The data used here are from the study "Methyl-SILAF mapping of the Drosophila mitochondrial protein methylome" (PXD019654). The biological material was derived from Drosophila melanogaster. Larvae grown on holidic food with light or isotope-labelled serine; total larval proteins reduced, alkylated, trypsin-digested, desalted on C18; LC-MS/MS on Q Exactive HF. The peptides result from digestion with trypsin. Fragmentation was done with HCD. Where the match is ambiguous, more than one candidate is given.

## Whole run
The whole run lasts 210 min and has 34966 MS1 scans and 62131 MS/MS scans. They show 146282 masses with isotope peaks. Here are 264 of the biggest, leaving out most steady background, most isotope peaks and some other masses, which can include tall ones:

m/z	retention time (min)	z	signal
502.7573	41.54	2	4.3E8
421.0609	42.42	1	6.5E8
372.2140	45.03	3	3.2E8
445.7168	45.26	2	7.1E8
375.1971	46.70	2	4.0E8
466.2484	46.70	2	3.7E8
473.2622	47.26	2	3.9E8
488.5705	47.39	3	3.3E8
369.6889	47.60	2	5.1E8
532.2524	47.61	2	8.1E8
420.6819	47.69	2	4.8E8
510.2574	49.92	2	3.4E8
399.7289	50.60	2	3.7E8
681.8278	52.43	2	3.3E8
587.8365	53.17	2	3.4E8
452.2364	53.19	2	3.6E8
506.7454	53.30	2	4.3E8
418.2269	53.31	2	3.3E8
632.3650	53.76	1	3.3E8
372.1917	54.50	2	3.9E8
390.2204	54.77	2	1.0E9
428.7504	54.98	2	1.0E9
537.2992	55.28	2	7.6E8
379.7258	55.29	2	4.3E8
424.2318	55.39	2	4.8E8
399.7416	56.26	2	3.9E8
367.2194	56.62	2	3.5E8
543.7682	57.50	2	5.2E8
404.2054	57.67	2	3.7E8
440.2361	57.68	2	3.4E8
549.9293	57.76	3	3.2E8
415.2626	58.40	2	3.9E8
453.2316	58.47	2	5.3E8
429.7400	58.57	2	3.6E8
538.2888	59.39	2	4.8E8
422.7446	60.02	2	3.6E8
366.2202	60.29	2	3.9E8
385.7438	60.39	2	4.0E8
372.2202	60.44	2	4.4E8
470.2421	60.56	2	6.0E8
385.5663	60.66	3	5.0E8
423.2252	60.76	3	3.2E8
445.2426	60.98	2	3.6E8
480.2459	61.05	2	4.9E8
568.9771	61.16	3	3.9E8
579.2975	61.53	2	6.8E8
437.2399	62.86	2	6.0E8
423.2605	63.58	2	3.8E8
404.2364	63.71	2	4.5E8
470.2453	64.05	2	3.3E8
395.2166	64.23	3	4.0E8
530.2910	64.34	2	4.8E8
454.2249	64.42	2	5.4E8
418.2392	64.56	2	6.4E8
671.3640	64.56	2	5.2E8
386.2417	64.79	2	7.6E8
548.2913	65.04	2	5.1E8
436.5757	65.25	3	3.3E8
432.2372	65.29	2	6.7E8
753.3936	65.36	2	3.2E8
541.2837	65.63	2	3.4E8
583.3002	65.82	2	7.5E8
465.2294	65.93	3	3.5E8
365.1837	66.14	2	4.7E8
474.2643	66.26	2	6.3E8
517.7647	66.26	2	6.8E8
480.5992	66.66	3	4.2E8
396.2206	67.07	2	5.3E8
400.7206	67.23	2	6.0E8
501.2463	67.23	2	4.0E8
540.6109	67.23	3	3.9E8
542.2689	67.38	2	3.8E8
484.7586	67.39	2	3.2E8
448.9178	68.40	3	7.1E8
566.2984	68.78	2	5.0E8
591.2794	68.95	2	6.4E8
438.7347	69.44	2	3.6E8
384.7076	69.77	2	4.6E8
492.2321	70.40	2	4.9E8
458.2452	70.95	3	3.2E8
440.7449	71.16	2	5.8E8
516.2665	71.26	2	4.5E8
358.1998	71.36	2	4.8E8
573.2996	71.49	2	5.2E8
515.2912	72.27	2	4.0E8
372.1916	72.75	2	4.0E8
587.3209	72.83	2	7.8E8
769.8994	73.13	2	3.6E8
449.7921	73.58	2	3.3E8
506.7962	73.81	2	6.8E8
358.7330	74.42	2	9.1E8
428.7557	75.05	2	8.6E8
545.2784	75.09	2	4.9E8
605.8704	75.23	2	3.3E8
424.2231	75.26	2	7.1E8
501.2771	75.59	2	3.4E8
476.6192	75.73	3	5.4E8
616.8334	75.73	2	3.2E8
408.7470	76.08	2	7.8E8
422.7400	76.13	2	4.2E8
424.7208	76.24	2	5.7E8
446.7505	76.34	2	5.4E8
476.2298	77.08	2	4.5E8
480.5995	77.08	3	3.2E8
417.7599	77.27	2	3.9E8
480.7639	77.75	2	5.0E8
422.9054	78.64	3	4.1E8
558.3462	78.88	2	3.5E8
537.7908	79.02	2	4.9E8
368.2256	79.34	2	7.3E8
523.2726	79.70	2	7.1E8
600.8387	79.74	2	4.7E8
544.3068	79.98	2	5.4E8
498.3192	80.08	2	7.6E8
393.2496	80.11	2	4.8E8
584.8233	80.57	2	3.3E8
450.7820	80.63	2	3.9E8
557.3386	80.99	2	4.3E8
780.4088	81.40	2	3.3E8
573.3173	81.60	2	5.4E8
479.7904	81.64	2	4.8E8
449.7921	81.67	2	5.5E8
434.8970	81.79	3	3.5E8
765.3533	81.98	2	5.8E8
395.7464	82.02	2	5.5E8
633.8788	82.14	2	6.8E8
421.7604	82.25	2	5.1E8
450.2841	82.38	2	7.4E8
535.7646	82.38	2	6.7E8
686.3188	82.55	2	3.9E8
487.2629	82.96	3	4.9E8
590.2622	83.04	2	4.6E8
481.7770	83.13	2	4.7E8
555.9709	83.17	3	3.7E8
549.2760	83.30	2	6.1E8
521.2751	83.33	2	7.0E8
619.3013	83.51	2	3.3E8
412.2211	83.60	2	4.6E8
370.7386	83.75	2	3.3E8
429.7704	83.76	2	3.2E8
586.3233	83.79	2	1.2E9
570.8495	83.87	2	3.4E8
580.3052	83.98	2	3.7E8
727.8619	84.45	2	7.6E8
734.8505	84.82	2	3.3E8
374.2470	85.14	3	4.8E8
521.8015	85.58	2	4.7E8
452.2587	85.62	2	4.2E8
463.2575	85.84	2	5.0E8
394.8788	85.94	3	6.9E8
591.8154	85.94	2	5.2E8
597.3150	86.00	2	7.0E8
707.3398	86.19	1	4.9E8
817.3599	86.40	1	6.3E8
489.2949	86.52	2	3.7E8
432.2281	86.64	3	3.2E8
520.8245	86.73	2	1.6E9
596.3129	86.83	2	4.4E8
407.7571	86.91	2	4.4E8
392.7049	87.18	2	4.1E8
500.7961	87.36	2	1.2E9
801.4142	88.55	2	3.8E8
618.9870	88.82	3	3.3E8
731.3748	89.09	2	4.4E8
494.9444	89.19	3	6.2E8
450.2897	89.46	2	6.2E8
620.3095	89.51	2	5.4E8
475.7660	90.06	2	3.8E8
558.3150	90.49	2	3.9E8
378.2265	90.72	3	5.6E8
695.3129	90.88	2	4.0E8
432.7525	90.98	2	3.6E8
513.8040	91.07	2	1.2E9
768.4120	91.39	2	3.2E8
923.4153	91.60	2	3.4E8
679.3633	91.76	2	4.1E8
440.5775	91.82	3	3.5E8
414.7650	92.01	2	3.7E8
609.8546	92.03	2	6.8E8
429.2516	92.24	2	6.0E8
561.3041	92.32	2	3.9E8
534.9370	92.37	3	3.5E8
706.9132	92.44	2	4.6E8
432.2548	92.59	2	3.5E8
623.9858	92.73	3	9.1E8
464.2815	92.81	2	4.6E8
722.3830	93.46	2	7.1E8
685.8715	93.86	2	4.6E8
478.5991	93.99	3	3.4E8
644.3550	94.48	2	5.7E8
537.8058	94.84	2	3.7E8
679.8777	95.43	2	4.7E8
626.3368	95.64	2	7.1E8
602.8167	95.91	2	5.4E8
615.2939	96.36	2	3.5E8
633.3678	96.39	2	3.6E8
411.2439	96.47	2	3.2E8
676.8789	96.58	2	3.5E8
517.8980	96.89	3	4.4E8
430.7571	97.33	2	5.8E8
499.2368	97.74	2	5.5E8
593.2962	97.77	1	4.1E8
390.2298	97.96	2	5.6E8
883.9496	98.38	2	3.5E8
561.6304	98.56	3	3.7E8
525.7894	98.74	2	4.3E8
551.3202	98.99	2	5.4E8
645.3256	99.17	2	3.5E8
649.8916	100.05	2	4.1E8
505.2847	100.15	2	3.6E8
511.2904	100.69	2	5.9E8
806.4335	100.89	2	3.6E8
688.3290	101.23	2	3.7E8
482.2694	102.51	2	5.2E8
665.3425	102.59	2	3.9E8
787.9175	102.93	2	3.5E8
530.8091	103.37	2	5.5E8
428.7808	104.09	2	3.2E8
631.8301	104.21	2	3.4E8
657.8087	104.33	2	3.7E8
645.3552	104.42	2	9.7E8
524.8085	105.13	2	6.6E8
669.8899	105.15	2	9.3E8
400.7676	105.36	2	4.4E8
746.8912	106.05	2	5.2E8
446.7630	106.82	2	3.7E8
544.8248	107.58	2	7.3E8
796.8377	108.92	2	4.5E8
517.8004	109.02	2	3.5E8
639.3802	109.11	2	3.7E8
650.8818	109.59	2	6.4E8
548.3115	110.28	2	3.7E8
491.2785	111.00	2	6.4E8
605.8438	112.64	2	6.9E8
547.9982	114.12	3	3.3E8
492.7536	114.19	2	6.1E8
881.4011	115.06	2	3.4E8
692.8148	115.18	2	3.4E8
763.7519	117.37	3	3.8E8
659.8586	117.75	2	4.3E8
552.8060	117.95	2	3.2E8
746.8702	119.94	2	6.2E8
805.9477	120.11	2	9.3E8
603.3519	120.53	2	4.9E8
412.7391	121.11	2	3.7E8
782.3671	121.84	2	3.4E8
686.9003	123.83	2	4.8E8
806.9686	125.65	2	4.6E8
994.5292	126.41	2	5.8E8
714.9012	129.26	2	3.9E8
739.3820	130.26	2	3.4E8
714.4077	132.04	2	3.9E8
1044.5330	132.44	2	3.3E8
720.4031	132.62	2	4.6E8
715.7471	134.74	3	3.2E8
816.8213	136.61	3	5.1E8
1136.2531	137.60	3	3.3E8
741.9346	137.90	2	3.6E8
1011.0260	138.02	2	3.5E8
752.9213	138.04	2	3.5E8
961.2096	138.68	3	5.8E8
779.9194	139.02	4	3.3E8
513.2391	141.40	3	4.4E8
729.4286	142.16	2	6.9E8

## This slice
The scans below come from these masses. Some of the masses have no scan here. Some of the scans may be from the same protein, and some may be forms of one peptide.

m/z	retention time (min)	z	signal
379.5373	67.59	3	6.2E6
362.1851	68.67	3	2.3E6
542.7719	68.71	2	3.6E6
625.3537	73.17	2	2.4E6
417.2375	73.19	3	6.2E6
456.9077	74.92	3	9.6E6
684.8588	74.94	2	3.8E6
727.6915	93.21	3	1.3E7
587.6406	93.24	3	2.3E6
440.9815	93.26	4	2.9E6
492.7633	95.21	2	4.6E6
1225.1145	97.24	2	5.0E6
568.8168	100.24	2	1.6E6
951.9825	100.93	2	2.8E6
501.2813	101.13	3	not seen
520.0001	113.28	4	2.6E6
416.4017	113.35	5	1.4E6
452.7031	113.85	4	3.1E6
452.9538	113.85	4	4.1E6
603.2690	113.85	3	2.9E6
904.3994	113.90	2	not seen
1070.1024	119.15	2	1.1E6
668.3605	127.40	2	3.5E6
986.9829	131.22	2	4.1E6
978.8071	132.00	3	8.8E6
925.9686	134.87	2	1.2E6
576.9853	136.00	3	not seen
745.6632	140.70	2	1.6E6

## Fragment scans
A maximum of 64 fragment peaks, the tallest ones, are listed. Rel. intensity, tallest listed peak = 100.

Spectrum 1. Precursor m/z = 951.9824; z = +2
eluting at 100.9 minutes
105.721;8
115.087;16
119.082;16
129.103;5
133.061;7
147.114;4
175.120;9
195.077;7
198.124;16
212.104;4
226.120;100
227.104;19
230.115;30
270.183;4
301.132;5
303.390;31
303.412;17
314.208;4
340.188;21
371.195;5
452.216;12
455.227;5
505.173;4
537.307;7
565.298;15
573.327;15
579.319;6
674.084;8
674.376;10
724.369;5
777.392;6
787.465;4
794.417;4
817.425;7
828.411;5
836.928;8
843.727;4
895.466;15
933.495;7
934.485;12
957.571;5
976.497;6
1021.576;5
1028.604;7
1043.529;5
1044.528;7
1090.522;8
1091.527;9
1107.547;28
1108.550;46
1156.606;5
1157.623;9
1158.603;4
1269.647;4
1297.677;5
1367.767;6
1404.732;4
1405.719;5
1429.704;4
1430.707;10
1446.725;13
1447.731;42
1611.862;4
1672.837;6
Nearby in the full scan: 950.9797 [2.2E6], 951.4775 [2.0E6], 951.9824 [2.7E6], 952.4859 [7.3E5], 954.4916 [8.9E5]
Fragment ions: y1 at 147.114, y5 at 573.327, y6 at 674.376, y7 at 787.465, y9 at 957.571, y10 at 1028.604, y11 at 1157.623, y11^2 at 579.319, y13 at 1404.732, b4 at 371.195, y1-18 at 129.103
Sequences that fit:
1) AGLEQSC(+57.02)EAGIITPSELK (confidence 90%)
From: valine--tRNA ligase (ValRS-m, Q9VSR7)

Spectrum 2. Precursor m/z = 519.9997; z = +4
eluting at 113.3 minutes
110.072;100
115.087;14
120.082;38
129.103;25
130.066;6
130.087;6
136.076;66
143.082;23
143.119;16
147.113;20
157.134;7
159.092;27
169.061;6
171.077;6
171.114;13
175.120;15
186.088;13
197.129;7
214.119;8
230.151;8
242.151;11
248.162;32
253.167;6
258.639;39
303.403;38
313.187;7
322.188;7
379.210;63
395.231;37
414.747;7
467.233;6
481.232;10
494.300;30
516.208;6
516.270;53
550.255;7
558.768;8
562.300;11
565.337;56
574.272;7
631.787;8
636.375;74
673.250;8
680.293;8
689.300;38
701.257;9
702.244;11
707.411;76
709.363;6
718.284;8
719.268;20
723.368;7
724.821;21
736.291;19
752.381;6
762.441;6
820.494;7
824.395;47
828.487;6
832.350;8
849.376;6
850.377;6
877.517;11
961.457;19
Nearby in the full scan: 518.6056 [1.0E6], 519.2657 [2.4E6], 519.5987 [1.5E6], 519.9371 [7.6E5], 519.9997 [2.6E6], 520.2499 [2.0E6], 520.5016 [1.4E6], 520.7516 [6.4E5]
Fragment ions: y1 at 175.120, y2 at 322.188, y3 at 379.210, y4 at 516.270, y4^2 at 258.639, y9^2 at 558.768, b4 at 562.300, b5 at 709.363, b6 at 824.395, b7 at 961.457, b7^2 at 481.232, b8^2 at 574.272, b9^2 at 631.787, b10^2 at 689.300, b11^2 at 724.821, y9-17^2 at 550.255, b2-17 at 253.167, b10-18^2 at 680.293, Imm-H at 110.072, Imm-F at 120.082, Imm-Y at 136.076, Imm-W at 159.092
Sequences that fit:
1) LRYEFDHWDDAIHGFR (confidence 99%)
From: IP06473p (Dmel\CG14130, Q9VTP1)

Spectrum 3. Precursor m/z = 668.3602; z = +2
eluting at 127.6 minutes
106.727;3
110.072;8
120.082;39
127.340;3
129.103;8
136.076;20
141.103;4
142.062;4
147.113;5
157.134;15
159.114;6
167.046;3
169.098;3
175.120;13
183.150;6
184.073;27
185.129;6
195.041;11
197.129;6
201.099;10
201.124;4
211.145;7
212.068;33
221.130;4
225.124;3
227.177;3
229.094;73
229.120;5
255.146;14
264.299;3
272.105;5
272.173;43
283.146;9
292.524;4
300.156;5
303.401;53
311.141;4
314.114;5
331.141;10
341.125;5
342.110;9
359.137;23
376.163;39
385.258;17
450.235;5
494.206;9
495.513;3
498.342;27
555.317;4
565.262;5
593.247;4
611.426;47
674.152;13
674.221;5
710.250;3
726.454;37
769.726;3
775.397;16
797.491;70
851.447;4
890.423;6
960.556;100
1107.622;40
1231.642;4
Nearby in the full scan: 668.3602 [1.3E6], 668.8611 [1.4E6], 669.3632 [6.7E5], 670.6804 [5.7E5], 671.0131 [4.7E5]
Fragment ions: y1 at 175.120, y2 at 272.173, y3 at 385.258, y4 at 498.342, y5 at 611.426, y6 at 726.454, y7 at 797.491, y8 at 960.556, y9 at 1107.622, b2 at 229.094, b3 at 376.163, y2-17 at 255.146, b2-17 at 212.068, b3-17 at 359.137, a2 at 201.099, internal-LP-28 at 183.150, internal-DI-28 at 201.124, internal-LP at 211.145, internal-IL at 227.177, internal-DI at 229.120, internal-FY-28 at 283.146, internal-ADI at 300.156, internal-FY at 311.141, Imm-F at 120.082, Imm-Y at 136.076
Sequences that fit:
1) NNFYADILLPR (confidence 99%)
From: IP06473p (Dmel\CG14130, Q9VTP1)

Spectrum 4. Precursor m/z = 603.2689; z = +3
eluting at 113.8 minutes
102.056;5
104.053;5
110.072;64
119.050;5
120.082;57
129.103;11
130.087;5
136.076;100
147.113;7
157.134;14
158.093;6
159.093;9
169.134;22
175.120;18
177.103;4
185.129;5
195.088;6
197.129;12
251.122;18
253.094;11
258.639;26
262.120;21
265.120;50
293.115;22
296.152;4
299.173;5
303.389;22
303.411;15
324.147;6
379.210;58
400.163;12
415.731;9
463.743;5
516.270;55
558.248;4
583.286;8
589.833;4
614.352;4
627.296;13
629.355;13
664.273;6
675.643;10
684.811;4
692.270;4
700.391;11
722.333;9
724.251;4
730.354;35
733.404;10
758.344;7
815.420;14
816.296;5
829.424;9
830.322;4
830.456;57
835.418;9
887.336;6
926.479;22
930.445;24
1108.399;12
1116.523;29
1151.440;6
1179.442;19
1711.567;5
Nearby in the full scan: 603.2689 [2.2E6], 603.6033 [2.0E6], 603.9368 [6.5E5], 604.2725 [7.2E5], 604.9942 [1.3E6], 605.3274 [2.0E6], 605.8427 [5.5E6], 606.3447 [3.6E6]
Relative to scan 2, this peptide measures about 269.18 Da lighter. Recurring here: that scan's y1, y3, y4 and y4^2. Shifted by that mass: that scan's b4 to 293.115 (b2 here), b7 to 692.270 (b5 here).
Fragment ions: y1 at 175.120, y3 at 379.210, y4 at 516.270, y4^2 at 258.639, y5 at 629.355, y6 at 700.391, y7 at 815.420, y8 at 930.445, y9 at 1116.523, y10^2 at 627.296, y11^2 at 684.811, y12^2 at 758.344, b2 at 293.115, b5 at 692.270, b8 at 1108.399, b9 at 1179.442, y1-17 at 158.093, a2 at 265.120, a5 at 664.273, a9 at 1151.440, internal-AI-28 at 157.134, internal-AI at 185.129, internal-HG at 195.088, internal-DH at 253.094, internal-HW-28 at 296.152, internal-HW at 324.147, internal-FDH at 400.163, Imm-E at 102.056, Imm-H at 110.072, Imm-F at 120.082, Imm-Y at 136.076, Imm-W at 159.093
Sequences that fit:
1) YEFDHWDDAIHGFR (confidence 99%)
From: IP06473p (Dmel\CG14130, Q9VTP1)

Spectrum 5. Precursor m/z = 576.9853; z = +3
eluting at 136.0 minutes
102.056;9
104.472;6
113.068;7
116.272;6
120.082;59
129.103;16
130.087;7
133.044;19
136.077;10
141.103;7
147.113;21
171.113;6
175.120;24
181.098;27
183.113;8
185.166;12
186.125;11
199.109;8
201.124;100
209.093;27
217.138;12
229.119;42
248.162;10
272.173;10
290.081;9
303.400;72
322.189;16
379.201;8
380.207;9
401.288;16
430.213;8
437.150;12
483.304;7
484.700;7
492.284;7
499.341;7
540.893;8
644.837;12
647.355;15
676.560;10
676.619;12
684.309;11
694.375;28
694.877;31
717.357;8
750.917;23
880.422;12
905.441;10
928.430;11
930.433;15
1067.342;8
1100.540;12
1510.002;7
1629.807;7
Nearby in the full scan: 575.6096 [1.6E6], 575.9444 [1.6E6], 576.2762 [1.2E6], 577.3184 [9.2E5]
Fragment ions: y1 at 175.120, y3 at 401.288, y5 at 647.355, y7 at 905.441, y10^2 at 644.837, y11^2 at 694.375, y12^2 at 750.917, b2 at 229.119, a2 at 201.124, internal-IVNR at 483.304, Imm-E at 102.056, y11^2 M+1 at 694.877
Sequences that fit:
1) DLIVNRLEEMDLLR (confidence 99%)
From: valine--tRNA ligase (ValRS-m, Q9VSR7)
Further peaks fit a co-eluting peptide: EPPTC(+57.02)VLC(+57.02)EFIMTK, charge 3, m/z 575.61; its peaks: y1 at 147.113, y2 at 248.162, y3 at 379.201, y4 at 492.284, b6 at 684.309, y7 at 928.430

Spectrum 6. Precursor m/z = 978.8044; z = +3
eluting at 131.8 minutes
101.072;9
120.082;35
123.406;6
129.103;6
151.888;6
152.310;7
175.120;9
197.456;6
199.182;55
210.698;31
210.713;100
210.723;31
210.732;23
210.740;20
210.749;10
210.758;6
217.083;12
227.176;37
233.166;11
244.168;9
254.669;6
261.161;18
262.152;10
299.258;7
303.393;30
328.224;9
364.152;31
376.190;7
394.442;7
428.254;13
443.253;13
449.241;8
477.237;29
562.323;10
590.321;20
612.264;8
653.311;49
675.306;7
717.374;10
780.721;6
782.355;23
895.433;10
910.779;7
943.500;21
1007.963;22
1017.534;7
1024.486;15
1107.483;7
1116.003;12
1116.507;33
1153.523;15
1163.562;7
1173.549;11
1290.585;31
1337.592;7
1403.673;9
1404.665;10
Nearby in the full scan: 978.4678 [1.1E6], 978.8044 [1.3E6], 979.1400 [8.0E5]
Fragment ions: y1 at 175.120, y2 at 262.152, y5 at 653.311, y6 at 782.355, y7 at 895.433, y8 at 1024.486, y9 at 1153.523, y10 at 1290.585, y11 at 1403.673, y16^2 at 1007.963, y18^2 at 1116.003, b2 at 227.176, b3 at 328.224, b4 at 443.253, b5 at 590.321, y18-17^2 at 1107.483, a2 at 199.182, a5 at 562.323, internal-TDF at 364.152, internal-DFI at 376.190, internal-ITDF at 477.237, internal-PEEQQ at 612.264, Imm-Q at 101.072, Imm-F at 120.082, y18^2 M+1 at 1116.507, y11 M+1 at 1404.665
Sequences that fit:
1) IITDFISEPEEQQLHEEIEPYMSR selected as M+1 (confidence 99%)
From: IP06473p (Dmel\CG14130, Q9VTP1)

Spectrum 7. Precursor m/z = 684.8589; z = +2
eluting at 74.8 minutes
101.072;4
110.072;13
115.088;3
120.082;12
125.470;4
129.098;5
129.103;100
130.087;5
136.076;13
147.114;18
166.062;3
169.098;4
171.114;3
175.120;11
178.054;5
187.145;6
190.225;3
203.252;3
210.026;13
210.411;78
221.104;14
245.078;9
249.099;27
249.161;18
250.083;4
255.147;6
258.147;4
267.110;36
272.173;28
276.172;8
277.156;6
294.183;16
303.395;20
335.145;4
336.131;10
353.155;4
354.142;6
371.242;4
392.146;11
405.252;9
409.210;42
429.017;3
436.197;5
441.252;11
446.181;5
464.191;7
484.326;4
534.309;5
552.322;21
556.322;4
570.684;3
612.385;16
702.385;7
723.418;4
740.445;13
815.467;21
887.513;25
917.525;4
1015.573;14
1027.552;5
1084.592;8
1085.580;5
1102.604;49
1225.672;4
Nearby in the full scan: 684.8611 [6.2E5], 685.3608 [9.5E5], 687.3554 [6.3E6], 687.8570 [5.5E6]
Fragment ions: y1 at 175.120, y2 at 272.173, y3 at 371.242, y4 at 484.326, y6 at 612.385, y7 at 740.445, y8 at 887.513, y9 at 1015.573, y10 at 1102.604, b2 at 267.110, b3 at 354.142, y2-17 at 255.147, y7-17 at 723.418, y10-18 at 1084.592, y10-17 at 1085.580, b2-18 at 249.099, b3-18 at 336.131, b4-18 at 464.191, internal-HSQ-18 at 335.145, internal-HSQ at 353.155, Imm-Q at 101.072, Imm-H at 110.072, Imm-F at 120.082
Sequences that fit:
1) EHSQFQGALVPR (confidence 99%)
From: IP06473p (Dmel\CG14130, Q9VTP1)

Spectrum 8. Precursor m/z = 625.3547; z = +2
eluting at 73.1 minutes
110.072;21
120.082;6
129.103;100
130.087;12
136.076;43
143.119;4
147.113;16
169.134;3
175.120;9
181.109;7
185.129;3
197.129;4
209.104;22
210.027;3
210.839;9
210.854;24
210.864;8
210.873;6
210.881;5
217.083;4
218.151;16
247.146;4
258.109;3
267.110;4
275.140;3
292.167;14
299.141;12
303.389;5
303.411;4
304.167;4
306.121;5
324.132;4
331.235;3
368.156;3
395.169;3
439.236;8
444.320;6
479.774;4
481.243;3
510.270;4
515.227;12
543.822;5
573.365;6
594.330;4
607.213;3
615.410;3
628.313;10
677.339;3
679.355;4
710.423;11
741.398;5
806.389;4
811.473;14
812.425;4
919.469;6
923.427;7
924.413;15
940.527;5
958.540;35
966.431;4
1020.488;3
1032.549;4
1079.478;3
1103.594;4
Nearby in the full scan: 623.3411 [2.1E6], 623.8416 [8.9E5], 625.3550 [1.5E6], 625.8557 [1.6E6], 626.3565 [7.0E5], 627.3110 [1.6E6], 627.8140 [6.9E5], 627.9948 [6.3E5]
Fragment ions: y1 at 147.113, y2 at 218.151, y3 at 331.235, y4 at 444.320, y5 at 573.365, y6 at 710.423, y7 at 811.473, y8 at 958.540, y8^2 at 479.774, y9^2 at 543.822, b2 at 292.167, b3 at 439.236, b5 at 677.339, b6 at 806.389, b7 at 919.469, b8 at 1032.549, b9 at 1103.594, y1-18 at 129.103, y1-17 at 130.087, y8-18 at 940.527, b2-17 at 275.140, internal-LA at 185.129, internal-HE at 267.110, internal-THE at 368.156, internal-THEI at 481.243, internal-FTHE at 515.227, Imm-H at 110.072, Imm-F at 120.082, Imm-Y at 136.076
Sequences that fit:
1) YKFTHEILAK (confidence 99%)
From: IP06473p (Dmel\CG14130, Q9VTP1)

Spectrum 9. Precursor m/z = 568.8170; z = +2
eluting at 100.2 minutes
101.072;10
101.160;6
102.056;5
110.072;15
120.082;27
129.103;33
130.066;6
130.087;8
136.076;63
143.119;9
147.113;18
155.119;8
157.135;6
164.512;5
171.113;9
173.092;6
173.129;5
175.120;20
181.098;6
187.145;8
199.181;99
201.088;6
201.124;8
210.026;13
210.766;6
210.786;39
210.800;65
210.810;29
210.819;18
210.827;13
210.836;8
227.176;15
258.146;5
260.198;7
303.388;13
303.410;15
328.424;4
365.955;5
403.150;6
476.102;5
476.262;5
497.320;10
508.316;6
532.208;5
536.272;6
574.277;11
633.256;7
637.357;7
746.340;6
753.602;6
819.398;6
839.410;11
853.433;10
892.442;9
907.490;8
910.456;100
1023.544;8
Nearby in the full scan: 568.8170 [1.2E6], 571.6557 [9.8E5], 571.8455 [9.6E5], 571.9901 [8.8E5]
Fragment ions: y1 at 147.113, y2 at 260.198, y4 at 508.316, y5 at 637.357, y7 at 853.433, y8 at 910.456, y9 at 1023.544, b2 at 227.176, y1-18 at 129.103, y1-17 at 130.087, y8-18 at 892.442, a2 at 199.181, internal-IGS at 258.146, internal-GSEE at 403.150, Imm-E at 102.056, Imm-F at 120.082
Sequences that fit:
1) LIGSEEFTLK (confidence 99%)
From: valine--tRNA ligase (ValRS-m, Q9VSR7)

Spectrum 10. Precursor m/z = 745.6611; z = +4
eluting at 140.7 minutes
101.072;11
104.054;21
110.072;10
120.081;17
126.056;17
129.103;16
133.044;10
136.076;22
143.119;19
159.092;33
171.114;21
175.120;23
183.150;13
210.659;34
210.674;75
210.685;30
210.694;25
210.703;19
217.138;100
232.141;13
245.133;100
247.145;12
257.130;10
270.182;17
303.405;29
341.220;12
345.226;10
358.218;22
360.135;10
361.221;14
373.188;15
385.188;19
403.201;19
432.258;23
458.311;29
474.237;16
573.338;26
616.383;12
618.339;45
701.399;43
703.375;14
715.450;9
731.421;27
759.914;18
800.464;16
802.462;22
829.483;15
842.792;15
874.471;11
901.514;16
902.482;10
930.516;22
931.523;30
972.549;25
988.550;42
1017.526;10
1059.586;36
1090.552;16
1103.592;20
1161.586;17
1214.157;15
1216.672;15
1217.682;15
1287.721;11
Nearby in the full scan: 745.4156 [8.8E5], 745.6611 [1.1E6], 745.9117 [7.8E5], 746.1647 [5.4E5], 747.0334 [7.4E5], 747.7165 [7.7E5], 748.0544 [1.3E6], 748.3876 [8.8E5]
Fragment ions: y1 at 175.120, y4 at 458.311, y5 at 573.338, y6 at 701.399, y7 at 800.464, y8 at 901.514, y9 at 972.549, y10 at 1103.592, y11 at 1216.672, y12 at 1287.721, y23^2 at 1214.157, y25^3 at 874.471, b2 at 245.133, b3 at 358.218, a2 at 217.138, internal-MATV at 403.201, Imm-Q at 101.072, Imm-M at 104.054, Imm-H at 110.072, y11 M+1 at 1217.682
Sequences that fit:
1) MLLPPPNVTGNLHLGHALMATVQDVIAR selected as M+1 (confidence 85%)
From: valine--tRNA ligase (ValRS-m, Q9VSR7)

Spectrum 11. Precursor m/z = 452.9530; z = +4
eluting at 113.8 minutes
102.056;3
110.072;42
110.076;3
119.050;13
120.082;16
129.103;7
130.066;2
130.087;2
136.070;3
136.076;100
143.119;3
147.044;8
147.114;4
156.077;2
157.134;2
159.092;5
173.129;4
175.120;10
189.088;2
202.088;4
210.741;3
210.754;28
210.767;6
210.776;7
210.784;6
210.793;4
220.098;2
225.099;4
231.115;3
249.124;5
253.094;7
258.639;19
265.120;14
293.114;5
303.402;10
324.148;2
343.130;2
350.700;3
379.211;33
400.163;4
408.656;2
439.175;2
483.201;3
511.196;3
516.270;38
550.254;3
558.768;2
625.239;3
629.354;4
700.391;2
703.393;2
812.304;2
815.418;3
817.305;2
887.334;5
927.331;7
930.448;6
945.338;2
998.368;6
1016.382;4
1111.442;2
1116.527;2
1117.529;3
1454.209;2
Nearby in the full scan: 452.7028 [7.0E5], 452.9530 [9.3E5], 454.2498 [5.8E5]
Fragment ions: y1 at 175.120, y3 at 379.211, y4 at 516.270, y4^2 at 258.639, y5 at 629.354, y6 at 700.391, y6^2 at 350.700, y7 at 815.418, y8 at 930.448, y9 at 1116.527, y9^2 at 558.768, b2 at 293.114, y9-17^2 at 550.254, a2 at 265.120, internal-DH-28 at 225.099, internal-DH at 253.094, internal-HW at 324.148, internal-FDH at 400.163, internal-DHW at 439.175, Imm-E at 102.056, Imm-H at 110.072, Imm-F at 120.082, Imm-Y at 136.076, Imm-W at 159.092, y9 M+1 at 1117.529
Sequences that fit:
1) YEFDHWDDAIHGFR selected as M+1 (confidence 99%)
From: IP06473p (Dmel\CG14130, Q9VTP1)

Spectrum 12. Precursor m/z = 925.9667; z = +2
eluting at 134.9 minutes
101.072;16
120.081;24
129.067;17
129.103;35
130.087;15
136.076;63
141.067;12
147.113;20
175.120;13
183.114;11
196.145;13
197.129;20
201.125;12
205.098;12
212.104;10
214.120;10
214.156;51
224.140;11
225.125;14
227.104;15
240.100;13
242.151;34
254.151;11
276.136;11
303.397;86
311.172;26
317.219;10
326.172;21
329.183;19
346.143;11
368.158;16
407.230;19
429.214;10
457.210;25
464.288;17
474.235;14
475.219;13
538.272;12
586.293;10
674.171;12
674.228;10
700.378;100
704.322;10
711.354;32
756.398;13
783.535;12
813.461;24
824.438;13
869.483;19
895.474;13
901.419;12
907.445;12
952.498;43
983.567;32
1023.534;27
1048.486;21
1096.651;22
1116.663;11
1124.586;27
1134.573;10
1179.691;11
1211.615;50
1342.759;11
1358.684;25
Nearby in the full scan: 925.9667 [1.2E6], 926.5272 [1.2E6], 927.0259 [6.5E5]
Fragment ions: y1 at 147.113, y3 at 317.219, y4 at 464.288, y6 at 711.354, y7 at 824.438, y8 at 895.474, y9 at 952.498, y10 at 1023.534, y11 at 1124.586, y12 at 1211.615, y13 at 1358.684, b2 at 242.151, b3 at 329.183, y1-18 at 129.103, y1-17 at 130.087, b2-18 at 224.140, b2-17 at 225.125, b3-18 at 311.172, b4-18 at 474.235, b4-17 at 475.219, a1 at 101.072, a2 at 214.156, internal-AG at 129.067, internal-LS-18 at 183.114, internal-LS at 201.125, internal-FG at 205.098, Imm-F at 120.081, Imm-Y at 136.076
Sequences that fit:
1) QLSYFSTAGALC(+57.02)SFGLK selected as M+1 (confidence 99%)
From: valine--tRNA ligase (ValRS-m, Q9VSR7)

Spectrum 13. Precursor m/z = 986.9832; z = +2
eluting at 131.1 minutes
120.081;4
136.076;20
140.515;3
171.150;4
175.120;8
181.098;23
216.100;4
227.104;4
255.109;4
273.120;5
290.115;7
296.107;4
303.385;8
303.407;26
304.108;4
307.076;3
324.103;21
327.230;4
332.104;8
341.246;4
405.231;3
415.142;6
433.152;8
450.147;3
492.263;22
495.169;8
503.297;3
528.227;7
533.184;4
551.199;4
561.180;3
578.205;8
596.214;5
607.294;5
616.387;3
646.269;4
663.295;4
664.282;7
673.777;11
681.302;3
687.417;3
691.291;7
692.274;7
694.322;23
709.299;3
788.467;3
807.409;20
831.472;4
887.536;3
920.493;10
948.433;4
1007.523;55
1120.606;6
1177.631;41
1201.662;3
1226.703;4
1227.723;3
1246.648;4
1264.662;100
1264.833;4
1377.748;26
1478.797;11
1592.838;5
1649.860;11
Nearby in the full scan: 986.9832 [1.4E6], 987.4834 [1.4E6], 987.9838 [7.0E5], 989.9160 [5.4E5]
Fragment ions: y1 at 175.120, y3 at 405.231, y4 at 492.263, y5 at 607.294, y6 at 694.322, y7 at 807.409, y8 at 920.493, y9 at 1007.523, y10 at 1120.606, y11 at 1177.631, y12 at 1264.662, y13 at 1377.748, y14 at 1478.797, y15 at 1592.838, y16 at 1649.860, b2 at 324.103, b4 at 495.169, b5 at 596.214, b6 at 709.299, y12-18 at 1246.648, b5-18 at 578.205, b6-18 at 691.291, b6-17 at 692.274, b9-18 at 948.433, a2 at 296.107, a6 at 681.302, internal-NT at 216.100, internal-GNT-18 at 255.109, internal-GNT at 273.120, internal-C(+57.02)GN at 332.104, internal-C(+57.02)GNT at 433.152, Imm-Y at 136.076
Sequences that fit:
1) YC(+57.02)GNTISGISLLSDSVMR (confidence 99%)
From: IP06473p (Dmel\CG14130, Q9VTP1)

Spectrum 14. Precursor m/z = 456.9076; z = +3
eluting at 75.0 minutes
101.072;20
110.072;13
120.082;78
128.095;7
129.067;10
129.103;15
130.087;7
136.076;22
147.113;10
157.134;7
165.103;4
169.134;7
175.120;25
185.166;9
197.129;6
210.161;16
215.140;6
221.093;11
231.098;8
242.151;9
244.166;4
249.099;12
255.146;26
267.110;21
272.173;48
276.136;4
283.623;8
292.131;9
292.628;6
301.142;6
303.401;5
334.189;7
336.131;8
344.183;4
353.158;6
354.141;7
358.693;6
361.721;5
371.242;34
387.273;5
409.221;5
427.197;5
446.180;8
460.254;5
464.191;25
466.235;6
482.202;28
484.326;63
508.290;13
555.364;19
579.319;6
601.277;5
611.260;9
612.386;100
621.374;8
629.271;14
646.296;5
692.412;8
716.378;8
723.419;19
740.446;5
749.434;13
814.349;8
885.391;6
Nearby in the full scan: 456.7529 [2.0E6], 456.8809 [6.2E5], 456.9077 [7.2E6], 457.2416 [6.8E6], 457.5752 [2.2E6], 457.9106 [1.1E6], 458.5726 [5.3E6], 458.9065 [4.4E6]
The same neutral mass as scan 7, in a different charge state and at about the same time. The peaks in common include that scan's b2, b3, y1, y2, y3, y4, y6 and y7.
Fragment ions: y1 at 175.120, y2 at 272.173, y3 at 371.242, y4 at 484.326, y5 at 555.364, y6 at 612.386, y7 at 740.446, y9^2 at 508.290, b2 at 267.110, b3 at 354.141, b4 at 482.202, b5 at 629.271, b7 at 814.349, b8 at 885.391, y2-17 at 255.146, y7-17 at 723.419, b2-18 at 249.099, b3-18 at 336.131, b4-18 at 464.191, b5-18 at 611.260, a5 at 601.277, internal-GA at 129.067, internal-VP-28 at 169.134, internal-VP at 197.129, internal-GAL at 242.151, internal-QF at 276.136, internal-HSQ at 353.158, Imm-Q at 101.072, Imm-H at 110.072, Imm-F at 120.082
Sequences that fit:
1) EHSQFQGALVPR (confidence 99%)
From: IP06473p (Dmel\CG14130, Q9VTP1)

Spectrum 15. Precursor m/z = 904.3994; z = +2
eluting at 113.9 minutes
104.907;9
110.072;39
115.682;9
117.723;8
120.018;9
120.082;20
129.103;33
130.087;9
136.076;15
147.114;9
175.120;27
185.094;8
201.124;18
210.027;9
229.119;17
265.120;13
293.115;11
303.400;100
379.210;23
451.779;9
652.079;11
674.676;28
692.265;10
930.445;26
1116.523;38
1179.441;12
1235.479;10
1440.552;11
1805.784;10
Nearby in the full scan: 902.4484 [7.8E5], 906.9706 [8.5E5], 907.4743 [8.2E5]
Same neutral mass as scan 4, at another charge and at about the same time. Recurring here: scan 4's b2, b5, b9, y1, y3, y8 and y9.
Fragment ions: y1 at 175.120, y3 at 379.210, y8 at 930.445, y9 at 1116.523, b2 at 293.115, b5 at 692.265, b9 at 1179.441, a2 at 265.120, Imm-H at 110.072, Imm-F at 120.082, Imm-Y at 136.076
Sequences that fit:
1) YEFDHWDDAIHGFR (confidence 90%)
From: IP06473p (Dmel\CG14130, Q9VTP1)

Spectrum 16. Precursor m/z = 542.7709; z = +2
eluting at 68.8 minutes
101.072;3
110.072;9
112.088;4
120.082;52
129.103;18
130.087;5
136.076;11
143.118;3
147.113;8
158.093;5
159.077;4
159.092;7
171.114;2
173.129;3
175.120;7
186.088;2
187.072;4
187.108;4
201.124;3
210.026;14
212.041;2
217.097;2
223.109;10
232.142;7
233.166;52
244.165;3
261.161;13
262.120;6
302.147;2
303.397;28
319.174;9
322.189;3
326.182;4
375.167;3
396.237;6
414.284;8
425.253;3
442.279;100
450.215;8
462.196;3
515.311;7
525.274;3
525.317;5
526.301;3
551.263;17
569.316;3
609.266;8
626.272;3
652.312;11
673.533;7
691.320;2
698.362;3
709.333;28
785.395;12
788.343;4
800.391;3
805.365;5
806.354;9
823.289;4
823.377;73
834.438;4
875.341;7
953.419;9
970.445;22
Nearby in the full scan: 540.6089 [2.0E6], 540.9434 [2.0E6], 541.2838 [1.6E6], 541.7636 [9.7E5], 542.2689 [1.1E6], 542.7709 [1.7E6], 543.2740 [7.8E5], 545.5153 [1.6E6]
Fragment ions: y1 at 175.120, y2 at 232.142, y3 at 319.174, y4 at 450.215, y5 at 551.263, y6 at 652.312, y7 at 709.333, y8 at 823.377, y9 at 970.445, b2 at 261.161, y1-17 at 158.093, y3-17 at 302.147, y7-18 at 691.320, y8-18 at 805.365, y8-17 at 806.354, y9-17 at 953.419, a2 at 233.166, internal-GT at 159.077, internal-FN at 262.120, Imm-R-17 at 112.088, Imm-F at 120.082
Sequences that fit:
1) IFNGTTMSGR selected as M+1 (confidence 90%)
From: Neb-cGP, isoform A (Neb-cGP, Q9W2U8)

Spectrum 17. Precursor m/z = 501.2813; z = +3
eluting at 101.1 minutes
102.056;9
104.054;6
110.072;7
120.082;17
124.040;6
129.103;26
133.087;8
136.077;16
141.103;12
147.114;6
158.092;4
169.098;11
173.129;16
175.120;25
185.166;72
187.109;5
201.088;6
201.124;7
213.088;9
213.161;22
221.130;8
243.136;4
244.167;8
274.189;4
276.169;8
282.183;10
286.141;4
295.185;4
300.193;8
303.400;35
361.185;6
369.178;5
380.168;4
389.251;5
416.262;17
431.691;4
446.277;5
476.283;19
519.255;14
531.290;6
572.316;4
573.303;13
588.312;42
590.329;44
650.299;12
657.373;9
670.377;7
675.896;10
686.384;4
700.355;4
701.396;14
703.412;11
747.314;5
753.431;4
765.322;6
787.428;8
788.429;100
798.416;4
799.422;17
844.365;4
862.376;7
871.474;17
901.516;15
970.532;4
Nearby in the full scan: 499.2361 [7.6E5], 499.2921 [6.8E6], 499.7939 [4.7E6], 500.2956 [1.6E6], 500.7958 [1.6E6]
Fragment ions: y1 at 175.120, y2 at 276.169, y3 at 389.251, y4 at 476.283, y5 at 590.329, y6 at 703.412, b6 at 670.377, b7 at 799.422, y1-17 at 158.092, y5-18 at 572.316, y6-17 at 686.384, Imm-E at 102.056
Sequences that fit:
1) VKELEAEINSLTR (confidence 99%)
From: valine--tRNA ligase (ValRS-m, Q9VSR7)

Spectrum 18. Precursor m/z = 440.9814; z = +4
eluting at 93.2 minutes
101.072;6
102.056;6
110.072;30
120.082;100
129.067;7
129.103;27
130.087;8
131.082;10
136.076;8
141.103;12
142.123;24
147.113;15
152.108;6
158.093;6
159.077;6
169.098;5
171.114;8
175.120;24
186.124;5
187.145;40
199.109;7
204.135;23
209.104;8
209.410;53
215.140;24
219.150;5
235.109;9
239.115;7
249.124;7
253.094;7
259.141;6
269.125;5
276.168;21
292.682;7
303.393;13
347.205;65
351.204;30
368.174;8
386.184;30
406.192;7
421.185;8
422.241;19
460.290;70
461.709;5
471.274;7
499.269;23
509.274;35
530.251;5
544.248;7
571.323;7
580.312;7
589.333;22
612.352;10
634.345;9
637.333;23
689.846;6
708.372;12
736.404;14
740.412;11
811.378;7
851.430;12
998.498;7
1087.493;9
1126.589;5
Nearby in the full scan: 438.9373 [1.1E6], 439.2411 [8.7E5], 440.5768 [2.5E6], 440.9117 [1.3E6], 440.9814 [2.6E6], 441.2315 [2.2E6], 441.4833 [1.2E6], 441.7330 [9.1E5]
Fragment ions: y1 at 175.120, y2 at 276.168, y3 at 347.205, y4 at 460.290, y5 at 589.333, y6 at 736.404, y7 at 851.430, y8 at 998.498, y9 at 1126.589, y11^2 at 689.846, b2 at 215.140, y1-17 at 158.093, y2-17 at 259.141, y5-18 at 571.323, a2 at 187.145, internal-PA-28 at 141.103, internal-PA at 169.098, internal-TP-28 at 171.114, internal-TP at 199.109, internal-AH at 209.104, internal-HD at 253.094, internal-PAHD at 421.185, Imm-E at 102.056, Imm-H at 110.072, Imm-F at 120.082
Sequences that fit:
1) ITPAHDKFDFELATR (confidence 99%)
From: valine--tRNA ligase (ValRS-m, Q9VSR7)
Further peaks fit a co-eluting peptide: FTHILAGASAFGK, charge 3, m/z 440.58; its peaks: y1 at 147.113, y2 at 204.135, b2 at 249.124, y3 at 351.204, b3 at 386.184, y4 at 422.241, b4 at 499.269, y5 at 509.274, y6 at 580.312, b5 at 612.352, y7 at 637.333, y8 at 708.372, b7 at 740.412

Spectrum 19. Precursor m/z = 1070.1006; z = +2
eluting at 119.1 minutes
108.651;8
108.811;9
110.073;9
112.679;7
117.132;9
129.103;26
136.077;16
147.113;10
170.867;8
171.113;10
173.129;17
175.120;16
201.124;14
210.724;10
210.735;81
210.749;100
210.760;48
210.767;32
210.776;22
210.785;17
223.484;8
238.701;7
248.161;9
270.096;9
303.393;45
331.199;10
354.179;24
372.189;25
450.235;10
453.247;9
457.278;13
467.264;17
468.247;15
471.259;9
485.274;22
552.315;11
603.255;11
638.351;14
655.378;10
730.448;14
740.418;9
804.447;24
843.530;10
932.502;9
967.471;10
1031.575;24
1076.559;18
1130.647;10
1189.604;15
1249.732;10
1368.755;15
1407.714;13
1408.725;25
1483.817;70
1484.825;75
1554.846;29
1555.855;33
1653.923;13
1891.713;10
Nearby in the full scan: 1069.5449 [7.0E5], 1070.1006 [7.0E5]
Fragment ions: y1 at 147.113, y8 at 804.447, y9 at 932.502, y10 at 1031.575, y11 at 1130.647, y14 at 1483.817, y15 at 1554.846, y16 at 1653.923, b2 at 201.124, b4 at 372.189, b5 at 485.274, b7 at 655.378, y1-18 at 129.103, y13-18 at 1368.755, b4-18 at 354.179, b5-18 at 467.264, b5-17 at 468.247, b7-17 at 638.351, a2 at 173.129, a5 at 457.278, internal-PQQV at 453.247, internal-PQQVV at 552.315, y14 M+1 at 1484.825, y15 M+1 at 1555.855
Sequences that fit:
1) SIGNIVAPQQVVQGASLESLK selected as M+1 (confidence 99%)
From: valine--tRNA ligase (ValRS-m, Q9VSR7)

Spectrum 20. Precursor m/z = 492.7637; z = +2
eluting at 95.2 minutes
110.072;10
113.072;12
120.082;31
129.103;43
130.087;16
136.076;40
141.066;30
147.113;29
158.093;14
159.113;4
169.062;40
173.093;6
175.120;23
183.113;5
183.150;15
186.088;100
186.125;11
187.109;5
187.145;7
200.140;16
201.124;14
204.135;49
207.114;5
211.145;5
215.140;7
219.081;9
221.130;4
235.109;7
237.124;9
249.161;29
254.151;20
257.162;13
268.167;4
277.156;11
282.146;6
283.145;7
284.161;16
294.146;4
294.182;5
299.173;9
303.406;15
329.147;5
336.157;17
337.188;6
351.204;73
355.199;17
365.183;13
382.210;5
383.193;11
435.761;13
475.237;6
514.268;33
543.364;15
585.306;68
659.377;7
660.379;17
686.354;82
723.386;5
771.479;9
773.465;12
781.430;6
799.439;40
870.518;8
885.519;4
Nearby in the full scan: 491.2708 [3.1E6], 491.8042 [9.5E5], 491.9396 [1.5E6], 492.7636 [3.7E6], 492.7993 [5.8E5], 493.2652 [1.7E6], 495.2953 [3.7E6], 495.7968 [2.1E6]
Fragment ions: y1 at 147.113, y2 at 204.135, y3 at 351.204, y4 at 514.268, y5 at 585.306, y6 at 686.354, y7 at 799.439, b2 at 186.088, b3 at 299.173, y1-18 at 129.103, y1-17 at 130.087, y2-18 at 186.125, y2-17 at 187.109, y7-18 at 781.430, b2-17 at 169.062, b3-17 at 282.146, b4-18 at 382.210, b4-17 at 383.193, a2 at 158.093, internal-TA at 173.093, internal-LT-28 at 187.145, internal-AY-28 at 207.114, internal-LT at 215.140, internal-AY at 235.109, internal-TAY at 336.157, Imm-F at 120.082, Imm-Y at 136.076
Sequences that fit:
1) ANLTAYFGK (confidence 99%)
From: IP06473p (Dmel\CG14130, Q9VTP1)

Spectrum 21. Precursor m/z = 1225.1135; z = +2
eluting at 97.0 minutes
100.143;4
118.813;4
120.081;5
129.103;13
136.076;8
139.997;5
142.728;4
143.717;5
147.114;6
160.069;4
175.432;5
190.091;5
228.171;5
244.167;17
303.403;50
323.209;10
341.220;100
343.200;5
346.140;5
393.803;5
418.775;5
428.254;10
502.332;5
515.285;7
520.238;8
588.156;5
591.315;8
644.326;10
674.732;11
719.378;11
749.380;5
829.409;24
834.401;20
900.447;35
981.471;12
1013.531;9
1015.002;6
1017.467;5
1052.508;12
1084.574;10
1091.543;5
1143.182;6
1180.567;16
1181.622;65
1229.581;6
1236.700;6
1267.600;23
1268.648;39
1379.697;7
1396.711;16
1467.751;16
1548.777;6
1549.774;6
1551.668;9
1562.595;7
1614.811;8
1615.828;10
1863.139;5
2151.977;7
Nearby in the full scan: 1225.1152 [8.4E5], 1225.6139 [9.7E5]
Fragment ions: -
Sequences that fit: not identified

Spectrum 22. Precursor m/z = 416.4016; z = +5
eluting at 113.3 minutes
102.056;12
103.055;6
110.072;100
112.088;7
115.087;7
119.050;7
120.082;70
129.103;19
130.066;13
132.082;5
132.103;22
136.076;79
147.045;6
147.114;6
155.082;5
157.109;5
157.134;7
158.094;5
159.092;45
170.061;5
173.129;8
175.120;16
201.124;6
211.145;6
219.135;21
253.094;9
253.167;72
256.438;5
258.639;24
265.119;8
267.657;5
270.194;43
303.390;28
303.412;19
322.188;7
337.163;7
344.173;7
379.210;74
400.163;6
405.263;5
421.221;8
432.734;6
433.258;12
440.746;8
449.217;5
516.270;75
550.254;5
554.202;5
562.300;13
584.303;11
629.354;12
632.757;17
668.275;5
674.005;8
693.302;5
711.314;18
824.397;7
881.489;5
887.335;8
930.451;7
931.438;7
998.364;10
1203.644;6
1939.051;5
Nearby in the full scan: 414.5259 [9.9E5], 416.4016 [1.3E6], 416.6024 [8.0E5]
Fragment ions: y1 at 175.120, y2 at 322.188, y3 at 379.210, y4 at 516.270, y4^2 at 258.639, y5 at 629.354, y8 at 930.451, b2 at 270.194, b3 at 433.258, b4 at 562.300, b6 at 824.397, y1-18 at 157.109, y1-17 at 158.094, y9-17^2 at 550.254, b2-17 at 253.167, a3 at 405.263, internal-DH at 253.094, internal-FDH at 400.163, internal-RYE at 449.217, internal-DHWD at 554.202, Imm-E at 102.056, Imm-H at 110.072, Imm-R-17 at 112.088, Imm-F at 120.082, Imm-Y at 136.076, Imm-W at 159.092
Sequences that fit:
1) LRYEFDHWDDAIHGFR selected as M+1 (confidence 99%)
From: IP06473p (Dmel\CG14130, Q9VTP1)

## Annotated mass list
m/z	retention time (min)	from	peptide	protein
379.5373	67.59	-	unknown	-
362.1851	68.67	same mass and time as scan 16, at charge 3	IFNGTTMSGR selected as M+1	Neb-cGP
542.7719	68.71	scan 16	IFNGTTMSGR selected as M+1	Neb-cGP
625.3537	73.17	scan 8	YKFTHEILAK	IP06473p (Q9VTP1)
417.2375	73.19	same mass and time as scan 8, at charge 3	YKFTHEILAK	IP06473p (Q9VTP1)
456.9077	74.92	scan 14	EHSQFQGALVPR	IP06473p (Q9VTP1)
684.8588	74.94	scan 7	EHSQFQGALVPR	IP06473p (Q9VTP1)
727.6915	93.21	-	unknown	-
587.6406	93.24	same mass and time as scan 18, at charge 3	ITPAHDKFDFELATR	ValRS-m
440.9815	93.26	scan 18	ITPAHDKFDFELATR	ValRS-m
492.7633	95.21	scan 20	ANLTAYFGK	IP06473p (Q9VTP1)
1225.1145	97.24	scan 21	unknown	-
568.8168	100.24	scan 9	LIGSEEFTLK	ValRS-m
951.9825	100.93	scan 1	AGLEQSC(+57.02)EAGIITPSELK	ValRS-m
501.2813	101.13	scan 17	VKELEAEINSLTR	ValRS-m
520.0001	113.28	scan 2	LRYEFDHWDDAIHGFR	IP06473p (Q9VTP1)
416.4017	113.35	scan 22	LRYEFDHWDDAIHGFR selected as M+1	IP06473p (Q9VTP1)
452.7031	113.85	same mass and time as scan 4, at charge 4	YEFDHWDDAIHGFR	IP06473p (Q9VTP1)
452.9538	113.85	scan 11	YEFDHWDDAIHGFR selected as M+1	IP06473p (Q9VTP1)
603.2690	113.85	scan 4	YEFDHWDDAIHGFR	IP06473p (Q9VTP1)
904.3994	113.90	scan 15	YEFDHWDDAIHGFR	IP06473p (Q9VTP1)
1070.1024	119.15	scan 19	SIGNIVAPQQVVQGASLESLK selected as M+1	ValRS-m
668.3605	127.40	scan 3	NNFYADILLPR	IP06473p (Q9VTP1)
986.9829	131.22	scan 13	YC(+57.02)GNTISGISLLSDSVMR	IP06473p (Q9VTP1)
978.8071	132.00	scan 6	IITDFISEPEEQQLHEEIEPYMSR selected as M+1	IP06473p (Q9VTP1)
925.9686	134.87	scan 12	QLSYFSTAGALC(+57.02)SFGLK selected as M+1	ValRS-m
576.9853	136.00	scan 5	DLIVNRLEEMDLLR	ValRS-m
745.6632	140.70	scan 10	MLLPPPNVTGNLHLGHALMATVQDVIAR selected as M+1	ValRS-m

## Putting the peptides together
- Scans 1, 5, 9, 10, 12, 17, 18 and 19: 8 peptides of valine--tRNA ligase (ValRS-m, Q9VSR7). These scans cover residues 77-104, 338-352, 384-397, 507-516, 599-637, 903-919 and 977-989 of its 994 residues.
- Scans 2, 3, 4, 6, 7, 8, 11, 13, 14, 15, 20 and 22: 8 peptides of IP06473p (Dmel\CG14130, Q9VTP1). These scans cover residues 29-37, 52-91, 142-159, 200-210 and 222-243 of its 255 residues.